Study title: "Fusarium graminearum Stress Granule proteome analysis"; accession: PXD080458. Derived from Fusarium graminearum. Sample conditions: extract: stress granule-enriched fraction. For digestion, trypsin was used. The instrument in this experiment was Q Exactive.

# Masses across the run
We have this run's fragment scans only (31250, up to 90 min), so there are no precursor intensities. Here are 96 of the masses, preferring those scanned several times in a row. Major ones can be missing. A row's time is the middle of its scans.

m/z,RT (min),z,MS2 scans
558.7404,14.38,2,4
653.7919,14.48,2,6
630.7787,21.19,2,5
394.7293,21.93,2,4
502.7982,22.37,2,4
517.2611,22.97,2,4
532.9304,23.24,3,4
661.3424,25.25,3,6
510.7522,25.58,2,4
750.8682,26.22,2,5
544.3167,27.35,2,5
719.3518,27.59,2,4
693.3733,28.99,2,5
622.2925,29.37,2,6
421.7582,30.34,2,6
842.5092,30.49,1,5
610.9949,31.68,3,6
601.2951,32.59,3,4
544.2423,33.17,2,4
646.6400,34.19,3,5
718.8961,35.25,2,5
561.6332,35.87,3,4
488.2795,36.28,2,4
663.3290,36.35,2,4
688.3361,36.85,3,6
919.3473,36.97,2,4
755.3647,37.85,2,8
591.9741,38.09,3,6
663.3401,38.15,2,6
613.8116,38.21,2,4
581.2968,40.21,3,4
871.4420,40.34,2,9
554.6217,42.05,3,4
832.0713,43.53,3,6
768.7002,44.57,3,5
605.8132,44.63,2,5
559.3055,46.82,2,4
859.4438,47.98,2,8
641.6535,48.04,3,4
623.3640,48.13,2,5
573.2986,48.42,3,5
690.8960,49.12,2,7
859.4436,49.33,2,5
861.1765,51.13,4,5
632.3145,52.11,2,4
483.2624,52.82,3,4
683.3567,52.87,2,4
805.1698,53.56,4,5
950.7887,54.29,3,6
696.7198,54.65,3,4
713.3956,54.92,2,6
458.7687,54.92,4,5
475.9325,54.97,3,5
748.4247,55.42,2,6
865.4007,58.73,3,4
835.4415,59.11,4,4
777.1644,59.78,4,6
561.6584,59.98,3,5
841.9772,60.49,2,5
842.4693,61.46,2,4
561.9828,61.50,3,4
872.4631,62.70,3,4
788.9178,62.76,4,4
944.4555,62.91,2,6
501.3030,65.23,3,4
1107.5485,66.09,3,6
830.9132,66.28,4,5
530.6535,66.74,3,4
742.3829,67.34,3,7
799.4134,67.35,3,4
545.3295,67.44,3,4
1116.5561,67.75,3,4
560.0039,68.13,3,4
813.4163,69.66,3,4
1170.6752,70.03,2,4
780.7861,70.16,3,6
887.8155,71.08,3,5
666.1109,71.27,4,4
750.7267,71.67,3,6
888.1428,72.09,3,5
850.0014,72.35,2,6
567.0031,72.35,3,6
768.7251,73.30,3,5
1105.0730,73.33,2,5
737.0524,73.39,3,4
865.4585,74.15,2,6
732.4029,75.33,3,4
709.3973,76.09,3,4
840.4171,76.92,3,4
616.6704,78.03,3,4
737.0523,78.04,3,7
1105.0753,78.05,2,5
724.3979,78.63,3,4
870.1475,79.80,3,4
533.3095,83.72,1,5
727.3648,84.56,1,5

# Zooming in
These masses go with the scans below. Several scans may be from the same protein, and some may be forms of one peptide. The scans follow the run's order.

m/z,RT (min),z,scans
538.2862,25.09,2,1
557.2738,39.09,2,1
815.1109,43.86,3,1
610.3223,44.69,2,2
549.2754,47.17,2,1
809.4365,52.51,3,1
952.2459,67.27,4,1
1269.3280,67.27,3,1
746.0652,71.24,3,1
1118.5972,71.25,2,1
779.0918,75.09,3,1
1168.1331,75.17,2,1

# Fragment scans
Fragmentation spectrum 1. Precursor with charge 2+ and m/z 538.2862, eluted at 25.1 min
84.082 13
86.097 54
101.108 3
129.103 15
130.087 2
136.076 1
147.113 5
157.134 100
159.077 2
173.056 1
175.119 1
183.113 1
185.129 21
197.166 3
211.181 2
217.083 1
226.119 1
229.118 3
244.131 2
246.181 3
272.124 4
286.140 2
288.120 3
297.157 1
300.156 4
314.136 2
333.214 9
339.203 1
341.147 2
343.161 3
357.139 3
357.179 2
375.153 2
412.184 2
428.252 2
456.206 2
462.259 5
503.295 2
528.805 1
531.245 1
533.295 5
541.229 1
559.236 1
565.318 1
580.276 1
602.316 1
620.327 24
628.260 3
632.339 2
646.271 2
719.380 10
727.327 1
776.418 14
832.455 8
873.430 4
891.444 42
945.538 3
Assignment: AIDGVSAESVK, confident
Protein: Cytochrome b-c1 complex subunit 2, mitochondrial (FUG_LOCUS541983, A0A2H3HBS9, Gibberella zeae)
Matched peaks:
ion	m/z
immonium K-17	84.08
immonium L/I	86.10
immonium K	101.11
y(1)-18	129.10
y(1)-17	130.09
y(1)	147.11
a(2)	157.13
int SA	159.08
int DG	173.06
b(2)	185.13
int ES	217.08
int GVS-18	226.12
int ID	229.12
int GVS	244.13
y(2)	246.18
int DGV	272.12
int IDG	286.14
int SAE	288.12
b(3)	300.16
y(3)	333.21
b(4)	357.18
int SAES	375.15
y(4)	462.26
y(5)	533.30
y(6)-18	602.32
y(6)	620.33
y(8)	776.42
y(9)-18	873.43
y(9)	891.44

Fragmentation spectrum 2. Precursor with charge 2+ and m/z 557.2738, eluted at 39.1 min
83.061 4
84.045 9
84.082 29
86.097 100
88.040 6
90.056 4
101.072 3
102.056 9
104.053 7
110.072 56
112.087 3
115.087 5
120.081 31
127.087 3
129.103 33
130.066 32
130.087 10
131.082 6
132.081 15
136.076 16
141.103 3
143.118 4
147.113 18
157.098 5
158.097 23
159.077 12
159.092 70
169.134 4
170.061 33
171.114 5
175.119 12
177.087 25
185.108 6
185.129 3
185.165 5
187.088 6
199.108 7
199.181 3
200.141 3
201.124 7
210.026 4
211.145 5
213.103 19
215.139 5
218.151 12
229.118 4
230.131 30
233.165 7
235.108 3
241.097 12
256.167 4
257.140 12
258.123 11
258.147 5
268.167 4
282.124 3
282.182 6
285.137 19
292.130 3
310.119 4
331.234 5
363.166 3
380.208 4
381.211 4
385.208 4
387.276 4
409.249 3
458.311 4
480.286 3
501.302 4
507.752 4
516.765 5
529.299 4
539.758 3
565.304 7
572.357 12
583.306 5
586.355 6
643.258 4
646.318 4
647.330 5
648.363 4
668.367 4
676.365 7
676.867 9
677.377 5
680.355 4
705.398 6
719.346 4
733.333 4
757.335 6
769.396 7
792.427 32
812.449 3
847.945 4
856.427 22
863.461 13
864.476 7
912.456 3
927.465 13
Assignment: WASGFSM[Oxidation]LAK, confident
Protein: Cytochrome b-c1 complex subunit 2, mitochondrial (FUG_LOCUS541983, A0A2H3HBS9, Gibberella zeae)
Matched peaks:
ion	m/z
immonium K-17	84.08
immonium L/I	86.10
immonium M	104.05
immonium F	120.08
y(1)-18	129.10
y(1)-17	130.09
y(1)	147.11
immonium W	159.09
y(2)-18	200.14
y(2)-17	201.12
y(2)	218.15
a(2)	230.13
b(2)	258.12
int SGF	292.13
y(3)	331.23
int ASGF	363.17
y(5)-64	501.30
y(5)	565.30
y(7)-64	705.40
y(7)	769.40
y(8)-64	792.43
y(8)	856.43
y(9)-64	863.46
y(9)	927.47

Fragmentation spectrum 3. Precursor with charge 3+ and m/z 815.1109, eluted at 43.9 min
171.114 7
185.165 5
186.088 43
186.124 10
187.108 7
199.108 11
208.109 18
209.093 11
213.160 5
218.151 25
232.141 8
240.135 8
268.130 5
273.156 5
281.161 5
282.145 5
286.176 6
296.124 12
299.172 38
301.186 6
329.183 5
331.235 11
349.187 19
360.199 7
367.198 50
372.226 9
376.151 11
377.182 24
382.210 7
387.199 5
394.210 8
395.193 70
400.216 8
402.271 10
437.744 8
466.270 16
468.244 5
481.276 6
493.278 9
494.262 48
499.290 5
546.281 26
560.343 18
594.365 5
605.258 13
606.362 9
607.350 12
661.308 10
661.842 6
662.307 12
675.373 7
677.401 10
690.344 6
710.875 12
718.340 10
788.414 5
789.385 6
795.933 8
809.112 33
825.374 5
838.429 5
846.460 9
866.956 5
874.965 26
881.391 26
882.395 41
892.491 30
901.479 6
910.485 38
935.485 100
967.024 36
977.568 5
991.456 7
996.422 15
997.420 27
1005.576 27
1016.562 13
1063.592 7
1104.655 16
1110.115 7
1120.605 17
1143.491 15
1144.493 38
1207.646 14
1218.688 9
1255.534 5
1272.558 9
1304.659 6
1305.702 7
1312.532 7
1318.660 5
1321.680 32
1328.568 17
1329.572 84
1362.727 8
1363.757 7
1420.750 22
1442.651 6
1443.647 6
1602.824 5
Assignment: QPSVVLAGTGIVNSGKPYDSAALAK, confident
Protein: Cytochrome b-c1 complex subunit 2, mitochondrial (FUG_LOCUS541983, A0A2H3HBS9, Gibberella zeae)
Matched peaks:
ion	m/z
int GI	171.11
int VL-28	185.17
int GK	186.12
int SV	187.11
b(2)-18	208.11
b(2)-17	209.09
int VL	213.16
y(2)	218.15
int SGK	273.16
int SVV	286.18
b(3)-17	296.12
y(7)-18^2+	329.18
y(3)	331.24
int PYD	376.15
int NSGK	387.20
b(4)-18	394.21
b(4)-17	395.19
y(4)	402.27
y(9)^2+	468.24
b(5)-18	493.28
b(5)-17	494.26
y(6)	560.34
int PYDSAA	605.26
b(6)-18	606.36
b(6)-17	607.35
y(7)	675.37
b(7)-18	677.40
y(14)^2+	710.88
y(16)^2+	795.93
parent-18^3+	809.11
y(8)	838.43
y(17)^2+	846.46
y(18)^2+	874.97
b(10)-18	892.49
y(19)-18^2+	901.48
y(9)	935.49
y(20)^2+	967.02
b(11)-18	1005.58
y(21)^2+	1016.56
y(10)	1063.59
b(12)-18	1104.66
y(11)	1120.61
y(12)	1207.65
b(13)-18	1218.69
y(13)-17	1304.66
b(14)-18	1305.70
y(13)	1321.68
b(15)-18	1362.73
y(14)	1420.75

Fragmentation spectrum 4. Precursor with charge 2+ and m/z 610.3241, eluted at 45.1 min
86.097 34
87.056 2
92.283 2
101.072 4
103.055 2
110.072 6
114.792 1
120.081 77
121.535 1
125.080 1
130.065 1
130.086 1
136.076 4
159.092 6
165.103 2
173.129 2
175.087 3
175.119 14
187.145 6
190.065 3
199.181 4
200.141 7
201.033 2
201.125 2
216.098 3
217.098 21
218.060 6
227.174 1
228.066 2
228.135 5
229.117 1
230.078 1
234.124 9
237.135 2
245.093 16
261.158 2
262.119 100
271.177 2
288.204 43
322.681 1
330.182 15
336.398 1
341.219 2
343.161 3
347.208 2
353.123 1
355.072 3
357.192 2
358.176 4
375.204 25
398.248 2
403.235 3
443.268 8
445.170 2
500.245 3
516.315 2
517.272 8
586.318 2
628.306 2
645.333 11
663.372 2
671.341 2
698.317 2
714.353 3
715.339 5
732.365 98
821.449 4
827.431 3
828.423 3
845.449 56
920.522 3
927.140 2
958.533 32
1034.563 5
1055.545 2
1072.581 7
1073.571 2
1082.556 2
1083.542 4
Assignment: FNLLSQNDLR, confident
Protein: Cytochrome b-c1 complex subunit 2, mitochondrial (FUG_LOCUS541983, A0A2H3HBS9, Gibberella zeae)
Matched peaks:
ion	m/z
immonium L/I	86.10
immonium N	87.06
immonium Q	101.07
immonium F	120.08
int LS-28	173.13
y(1)	175.12
int LL-28	199.18
int NL-28	200.14
int LS	201.13
int SQ	216.10
int LL	227.17
int NL	228.14
int DL	229.12
int ND	230.08
a(2)	234.12
b(2)-17	245.09
b(2)	262.12
y(2)-17	271.18
y(2)	288.20
int NLL	341.22
int NDL	343.16
a(3)	347.21
b(3)-18	357.19
b(3)-17	358.18
b(3)	375.20
y(3)	403.24
int SQND	445.17
y(4)-17	500.25
y(4)	517.27
y(5)-17	628.31
y(5)	645.33
y(6)-18	714.35
y(6)-17	715.34
y(6)	732.37
y(7)-17	828.42
y(7)	845.45
y(8)	958.53
y(9)-17	1055.55
y(9)	1072.58

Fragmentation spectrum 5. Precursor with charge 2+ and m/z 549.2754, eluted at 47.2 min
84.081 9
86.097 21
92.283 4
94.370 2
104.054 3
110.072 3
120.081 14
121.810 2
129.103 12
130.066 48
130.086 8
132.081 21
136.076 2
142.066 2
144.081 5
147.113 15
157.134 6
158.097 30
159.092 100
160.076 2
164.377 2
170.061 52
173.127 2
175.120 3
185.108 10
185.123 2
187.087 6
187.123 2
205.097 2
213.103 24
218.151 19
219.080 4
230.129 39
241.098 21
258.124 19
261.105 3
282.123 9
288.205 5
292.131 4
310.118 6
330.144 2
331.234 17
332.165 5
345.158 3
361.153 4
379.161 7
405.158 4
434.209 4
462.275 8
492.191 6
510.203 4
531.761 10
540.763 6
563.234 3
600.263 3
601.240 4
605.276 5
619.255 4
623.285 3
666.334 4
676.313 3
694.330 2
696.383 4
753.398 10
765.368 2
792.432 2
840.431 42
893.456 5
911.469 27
Compared with scan 2, the neutral mass is about 16.00 Da lighter. Recurring here: scan 2's b(2), y(1), y(2) and y(3). Moved by the same mass: that scan's y(7) to 753.40, y(8) to 840.43, y(9) to 911.47.
Assignment: WASGFSMLAK, confident
Protein: Cytochrome b-c1 complex subunit 2, mitochondrial (FUG_LOCUS541983, A0A2H3HBS9, Gibberella zeae)
Matched peaks:
ion	m/z
immonium K-17	84.08
immonium L/I	86.10
immonium M	104.05
immonium F	120.08
y(1)-18	129.10
y(1)-17	130.09
y(1)	147.11
immonium W	159.09
int GF	205.10
y(2)	218.15
int SM	219.08
a(2)	230.13
b(2)	258.12
int SGF	292.13
y(3)	331.23
int SML	332.17
b(3)	345.16
int SGFS	379.16
y(4)	462.28
parent-17^2+	540.76
y(6)	696.38
y(7)	753.40
y(8)	840.43
y(9)-18	893.46
y(9)	911.47

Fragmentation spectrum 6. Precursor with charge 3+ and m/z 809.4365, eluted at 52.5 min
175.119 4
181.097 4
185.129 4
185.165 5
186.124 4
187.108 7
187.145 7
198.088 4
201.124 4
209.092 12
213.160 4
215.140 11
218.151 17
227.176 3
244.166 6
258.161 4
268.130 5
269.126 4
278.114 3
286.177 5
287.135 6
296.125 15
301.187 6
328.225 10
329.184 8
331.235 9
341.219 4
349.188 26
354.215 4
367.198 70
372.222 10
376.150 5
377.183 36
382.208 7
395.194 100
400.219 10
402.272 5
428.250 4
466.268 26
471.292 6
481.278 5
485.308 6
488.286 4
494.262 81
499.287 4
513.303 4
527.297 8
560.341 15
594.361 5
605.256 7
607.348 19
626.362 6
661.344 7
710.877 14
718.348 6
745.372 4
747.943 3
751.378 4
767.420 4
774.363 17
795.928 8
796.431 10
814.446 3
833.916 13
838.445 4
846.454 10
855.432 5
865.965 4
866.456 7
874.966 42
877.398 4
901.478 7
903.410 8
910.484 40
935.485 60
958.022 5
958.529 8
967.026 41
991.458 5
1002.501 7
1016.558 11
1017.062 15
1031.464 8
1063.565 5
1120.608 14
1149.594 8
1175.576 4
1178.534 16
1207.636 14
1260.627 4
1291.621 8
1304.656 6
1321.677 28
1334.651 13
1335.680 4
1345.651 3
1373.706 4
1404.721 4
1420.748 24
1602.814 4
Compared with scan 3, the neutral mass is about 17.02 Da lighter. Shared peaks include that scan's y(13), y(14), y(14)^2+, y(16)^2+, y(17)^2+, y(18)^2+, y(20)^2+ and y(21)^2+.
Assignment: [Gln->pyro-Glu]-QPSVVLAGTGIVNSGKPYDSAALAK, confident
Protein: Cytochrome b-c1 complex subunit 2, mitochondrial (FUG_LOCUS541983, A0A2H3HBS9, Gibberella zeae)
Matched peaks:
ion	m/z
a(2)	181.10
int LA	185.13
int VL-28	185.17
int GK	186.12
int SV	187.11
y(2)-17	201.12
b(2)	209.09
int VL	213.16
y(2)	218.15
a(3)	268.13
b(3)-18	278.11
int SVV	286.18
int AGTG	287.14
b(3)	296.13
y(7)-18^2+	329.18
y(3)	331.24
int VLAG	341.22
a(4)	367.20
int PYD	376.15
b(4)-18	377.18
b(4)	395.19
y(4)	402.27
a(5)	466.27
b(5)	494.26
y(6)	560.34
int PYDSAA	605.26
b(6)	607.35
y(13)^2+	661.34
y(14)^2+	710.88
y(15)^2+	767.42
y(16)^2+	795.93
y(16)^2+ isotope	796.43
y(17)^2+	846.45
y(18)-18^2+	865.97
y(18)-17^2+	866.46
y(18)^2+	874.97
y(19)-18^2+	901.48
y(19)^2+	910.48
y(9)	935.49
y(20)-18^2+	958.02
y(20)-18^2+ isotope	958.53
y(20)^2+	967.03
y(21)^2+	1016.56
y(21)^2+ isotope	1017.06
y(11)	1120.61
y(12)	1207.64
y(13)-17	1304.66
y(13)	1321.68
y(14)	1420.75
Further peaks fit a co-eluting peptide: WVGQFFNDVPSAPR (2+, m/z 810.40): y(1) 175.12, y(5) 527.30, y(6) 626.36, y(8) 855.43, y(9) 1002.50, y(12) 1334.65

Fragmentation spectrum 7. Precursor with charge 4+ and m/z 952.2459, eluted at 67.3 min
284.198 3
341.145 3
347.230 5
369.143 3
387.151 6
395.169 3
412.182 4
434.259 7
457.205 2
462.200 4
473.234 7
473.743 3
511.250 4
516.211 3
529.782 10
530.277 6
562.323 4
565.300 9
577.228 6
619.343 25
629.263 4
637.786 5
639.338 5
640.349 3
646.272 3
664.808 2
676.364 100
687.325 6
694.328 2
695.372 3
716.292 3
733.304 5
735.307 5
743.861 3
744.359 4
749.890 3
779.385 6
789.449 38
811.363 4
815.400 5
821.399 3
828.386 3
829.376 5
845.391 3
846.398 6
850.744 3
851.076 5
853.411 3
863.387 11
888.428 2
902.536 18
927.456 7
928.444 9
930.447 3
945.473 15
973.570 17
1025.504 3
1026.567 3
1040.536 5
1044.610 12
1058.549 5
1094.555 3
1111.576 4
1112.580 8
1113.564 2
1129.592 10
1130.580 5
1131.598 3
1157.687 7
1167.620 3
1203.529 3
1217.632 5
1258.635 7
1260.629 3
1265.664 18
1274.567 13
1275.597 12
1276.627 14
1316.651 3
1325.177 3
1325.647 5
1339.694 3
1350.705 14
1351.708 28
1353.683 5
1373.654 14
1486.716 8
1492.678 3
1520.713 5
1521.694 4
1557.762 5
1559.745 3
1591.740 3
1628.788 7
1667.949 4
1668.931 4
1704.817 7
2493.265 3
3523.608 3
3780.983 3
Assignment: TNSTAGNSIVIAFPGSGYDSAKPENAVLAALLGGQSTVK, confident
Protein: Cytochrome b-c1 complex subunit 2, mitochondrial (FUG_LOCUS541983, A0A2H3HBS9, Gibberella zeae)
Matched peaks:
ion	m/z
int VIA	284.20
int PEN	341.15
y(3)	347.23
b(4)-17	387.15
int PENA	412.18
y(4)	434.26
b(5)-18	457.21
int PGSGY	462.20
int PENAV	511.25
y(5)	562.32
int PGSGYD	577.23
y(6)	619.34
b(7)-17	629.26
b(7)	646.27
y(7)	676.36
b(8)-17	716.29
b(8)	733.30
y(8)	789.45
b(9)-18	828.39
b(9)-17	829.38
b(9)	846.40
y(9)	902.54
b(10)-18	927.46
b(10)-17	928.44
b(10)	945.47
y(10)	973.57
y(21)-17^2+	1026.57
b(11)-18	1040.54
y(11)	1044.61
b(11)	1058.55
b(12)-18	1111.58
b(12)-17	1112.58
b(12)	1129.59
y(12)	1157.69
b(13)-18	1258.64
y(26)^2+	1265.66
b(26)^2+	1275.60
b(27)-17^2+	1316.65
b(17)-17	1557.76
y(17)	1667.95

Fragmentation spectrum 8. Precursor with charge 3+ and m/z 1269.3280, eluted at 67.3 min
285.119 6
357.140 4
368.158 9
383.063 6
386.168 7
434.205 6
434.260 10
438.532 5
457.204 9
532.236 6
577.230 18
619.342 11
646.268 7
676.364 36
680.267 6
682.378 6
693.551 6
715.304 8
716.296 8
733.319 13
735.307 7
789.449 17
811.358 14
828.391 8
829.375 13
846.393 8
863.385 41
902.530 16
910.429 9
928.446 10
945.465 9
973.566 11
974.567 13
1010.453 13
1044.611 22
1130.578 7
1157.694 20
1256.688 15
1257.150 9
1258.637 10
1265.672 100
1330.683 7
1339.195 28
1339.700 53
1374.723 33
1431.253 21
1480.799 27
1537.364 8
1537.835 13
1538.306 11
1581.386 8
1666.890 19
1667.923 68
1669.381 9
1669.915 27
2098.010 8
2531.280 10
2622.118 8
Same neutral mass as scan 7, at another charge and at about the same time. The peaks in common include that scan's y(7), y(8), y(9), y(10), y(11), y(12), y(17) and y(26)^2+.
Assignment: TNSTAGNSIVIAFPGSGYDSAKPENAVLAALLGGQSTVK, fairly confident
Protein: Cytochrome b-c1 complex subunit 2, mitochondrial (FUG_LOCUS541983, A0A2H3HBS9, Gibberella zeae)
Matched peaks:
ion	m/z
b(3)-18	285.12
b(4)-18	386.17
y(4)	434.26
b(5)-18	457.20
b(6)	532.24
y(6)	619.34
b(7)	646.27
y(7)	676.36
b(8)-18	715.30
b(8)-17	716.30
b(8)	733.32
y(8)	789.45
b(9)-18	828.39
b(9)-17	829.38
b(9)	846.39
y(9)	902.53
b(10)-17	928.45
b(10)	945.47
y(10)	973.57
y(10) isotope	974.57
y(11)	1044.61
y(12)	1157.69
y(26)-17^2+	1257.15
b(13)-18	1258.64
y(26)^2+	1265.67
y(27)-17^2+	1330.68
y(27)^2+	1339.20
y(27)^2+ isotope	1339.70
y(28)^2+	1374.72
y(29)^2+	1431.25
y(30)^2+	1480.80
y(17)	1667.92

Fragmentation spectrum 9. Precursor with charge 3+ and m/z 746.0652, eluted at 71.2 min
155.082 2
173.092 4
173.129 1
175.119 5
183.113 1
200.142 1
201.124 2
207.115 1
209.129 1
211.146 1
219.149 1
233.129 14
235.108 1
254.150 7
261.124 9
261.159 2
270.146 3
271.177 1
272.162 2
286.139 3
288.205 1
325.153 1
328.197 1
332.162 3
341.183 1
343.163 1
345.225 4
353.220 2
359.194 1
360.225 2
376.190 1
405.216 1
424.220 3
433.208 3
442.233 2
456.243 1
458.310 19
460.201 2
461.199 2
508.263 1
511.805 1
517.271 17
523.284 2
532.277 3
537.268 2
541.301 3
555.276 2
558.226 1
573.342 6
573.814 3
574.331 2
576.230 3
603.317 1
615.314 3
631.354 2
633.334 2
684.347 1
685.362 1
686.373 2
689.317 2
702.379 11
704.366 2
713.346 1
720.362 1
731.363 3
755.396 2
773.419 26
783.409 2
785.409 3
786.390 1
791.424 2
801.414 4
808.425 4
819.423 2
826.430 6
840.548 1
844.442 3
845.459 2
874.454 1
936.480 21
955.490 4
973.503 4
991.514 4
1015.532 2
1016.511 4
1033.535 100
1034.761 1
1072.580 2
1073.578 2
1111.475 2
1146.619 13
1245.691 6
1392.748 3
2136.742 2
Assignment: ATVSTVGDLFVLPYAEDIGLR, confident
Protein: Cytochrome b-c1 complex subunit 2, mitochondrial (FUG_LOCUS541983, A0A2H3HBS9, Gibberella zeae)
Matched peaks:
ion	m/z
b(2)-18	155.08
b(2)	173.09
int TV-28	173.13
y(1)	175.12
int TV-18	183.11
int TV	201.12
int YA-28	207.12
int LP	211.15
int PY-28	233.13
int YA	235.11
b(3)-18	254.15
int PY	261.12
int LF	261.16
y(2)-17	271.18
b(3)	272.16
int GDL	286.14
y(2)	288.21
y(3)-17	328.20
int PYA	332.16
b(4)-18	341.18
y(3)	345.23
b(4)	359.19
int DLF	376.19
int GDLF	433.21
b(5)-18	442.23
y(4)	458.31
y(9)-18^2+	508.26
y(9)^2+	517.27
b(6)-18	541.30
y(5)	573.34
y(10)^2+	573.81
int PYAED	576.23
int PYAEDI	689.32
y(6)	702.38
b(8)-18	713.35
b(8)	731.36
y(7)	773.42
b(9)-18	826.43
b(9)	844.44
y(8)	936.48
b(10)-18	973.50
b(10)	991.51
y(9)-18	1015.53
y(9)-17	1016.51
y(9)	1033.54
b(11)-18	1072.58
y(10)	1146.62
y(11)	1245.69
y(12)	1392.75

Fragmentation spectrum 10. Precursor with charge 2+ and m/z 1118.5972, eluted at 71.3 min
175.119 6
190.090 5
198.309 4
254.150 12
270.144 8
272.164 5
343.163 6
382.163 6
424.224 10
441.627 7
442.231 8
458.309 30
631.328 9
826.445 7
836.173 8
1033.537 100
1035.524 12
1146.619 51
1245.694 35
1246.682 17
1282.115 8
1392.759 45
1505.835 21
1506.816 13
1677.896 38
The same neutral mass as scan 9, at another charge and at about the same time. The peaks in common include that scan's b(3), y(1), y(4), y(9), y(10), y(11) and y(12).
Assignment: ATVSTVGDLFVLPYAEDIGLR, fairly confident
Protein: Cytochrome b-c1 complex subunit 2, mitochondrial (FUG_LOCUS541983, A0A2H3HBS9, Gibberella zeae)
Matched peaks:
ion	m/z
y(1)	175.12
b(3)-18	254.15
b(3)	272.16
b(5)-18	442.23
y(4)	458.31
b(9)-18	826.45
y(9)	1033.54
y(10)	1146.62
y(11)	1245.69
y(12)	1392.76
y(13)	1505.84
y(15)	1677.90

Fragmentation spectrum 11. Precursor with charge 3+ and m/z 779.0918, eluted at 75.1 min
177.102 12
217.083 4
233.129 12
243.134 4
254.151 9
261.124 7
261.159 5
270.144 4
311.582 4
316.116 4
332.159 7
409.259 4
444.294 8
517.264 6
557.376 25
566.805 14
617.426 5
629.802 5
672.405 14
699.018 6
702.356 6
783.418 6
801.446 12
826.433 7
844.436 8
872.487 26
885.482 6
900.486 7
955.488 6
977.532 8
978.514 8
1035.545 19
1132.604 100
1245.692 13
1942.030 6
Relative to scan 10, the neutral mass is about 99.07 Da heavier. Moved by the same mass: that scan's y(4) to 557.38 (y(5) here), y(9) to 1132.60 (y(10) here), y(10) to 1245.69 (y(11) here).
Assignment: ATVSTVGDLFVLPYAEDIGLRV, fairly confident
Protein: Cytochrome b-c1 complex subunit 2, mitochondrial (FUG_LOCUS541983, A0A2H3HBS9, Gibberella zeae)
Matched peaks:
ion	m/z
int PY-28	233.13
b(3)-18	254.15
int PY	261.12
int LF	261.16
int AED	316.12
int PYA	332.16
y(4)	444.29
y(5)	557.38
y(10)^2+	566.81
y(6)	672.41
y(7)	801.45
b(9)-18	826.43
b(9)	844.44
y(8)	872.49
y(9)	1035.55
y(10)	1132.60
y(11)	1245.69

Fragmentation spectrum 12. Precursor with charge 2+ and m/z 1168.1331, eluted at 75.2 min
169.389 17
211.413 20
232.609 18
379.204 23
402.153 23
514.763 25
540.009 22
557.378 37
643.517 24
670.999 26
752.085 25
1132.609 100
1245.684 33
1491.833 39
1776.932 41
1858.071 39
Same neutral mass as scan 11, at another charge and at about the same time. Shared peaks include scan 11's y(5), y(10) and y(11).
Assignment: ATVSTVGDLFVLPYAEDIGLRV, tentative
Protein: Cytochrome b-c1 complex subunit 2, mitochondrial (FUG_LOCUS541983, A0A2H3HBS9, Gibberella zeae), if the peptide is right
Matched peaks:
ion	m/z
y(5)	557.38
y(10)	1132.61
y(11)	1245.68
y(13)	1491.83
y(16)	1776.93

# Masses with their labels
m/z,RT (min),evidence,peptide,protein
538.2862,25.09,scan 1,AIDGVSAESVK,"Cytochrome b-c1 complex subunit 2, mitochondrial (A0A2H3HBS9)"
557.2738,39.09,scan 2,WASGFSM[Oxidation]LAK,"Cytochrome b-c1 complex subunit 2, mitochondrial (A0A2H3HBS9)"
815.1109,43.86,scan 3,QPSVVLAGTGIVNSGKPYDSAALAK,"Cytochrome b-c1 complex subunit 2, mitochondrial (A0A2H3HBS9)"
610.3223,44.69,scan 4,FNLLSQNDLR,"Cytochrome b-c1 complex subunit 2, mitochondrial (A0A2H3HBS9)"
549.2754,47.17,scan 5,WASGFSMLAK,"Cytochrome b-c1 complex subunit 2, mitochondrial (A0A2H3HBS9)"
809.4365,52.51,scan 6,[Gln->pyro-Glu]-QPSVVLAGTGIVNSGKPYDSAALAK,"Cytochrome b-c1 complex subunit 2, mitochondrial (A0A2H3HBS9)"
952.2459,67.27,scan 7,TNSTAGNSIVIAFPGSGYDSAKPENAVLAALLGGQSTVK,"Cytochrome b-c1 complex subunit 2, mitochondrial (A0A2H3HBS9)"
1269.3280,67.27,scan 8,TNSTAGNSIVIAFPGSGYDSAKPENAVLAALLGGQSTVK,"Cytochrome b-c1 complex subunit 2, mitochondrial (A0A2H3HBS9)"
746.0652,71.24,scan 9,ATVSTVGDLFVLPYAEDIGLR,"Cytochrome b-c1 complex subunit 2, mitochondrial (A0A2H3HBS9)"
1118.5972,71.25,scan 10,ATVSTVGDLFVLPYAEDIGLR,"Cytochrome b-c1 complex subunit 2, mitochondrial (A0A2H3HBS9)"
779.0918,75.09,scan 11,ATVSTVGDLFVLPYAEDIGLRV,"Cytochrome b-c1 complex subunit 2, mitochondrial (A0A2H3HBS9)"
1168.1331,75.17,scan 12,ATVSTVGDLFVLPYAEDIGLRV (uncertain),"Cytochrome b-c1 complex subunit 2, mitochondrial (A0A2H3HBS9), if the peptide is right"

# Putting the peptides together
- Scans 1, 2, 3, 4, 5, 6, 7, 8, 9, 10 and 11: 7 peptides of Cytochrome b-c1 complex subunit 2, mitochondrial (FUG_LOCUS541983, A0A2H3HBS9, Gibberella zeae). These scans cover residues 262-310, 377-422 and 433-454 of its 454 residues. Scan 12 may belong here too.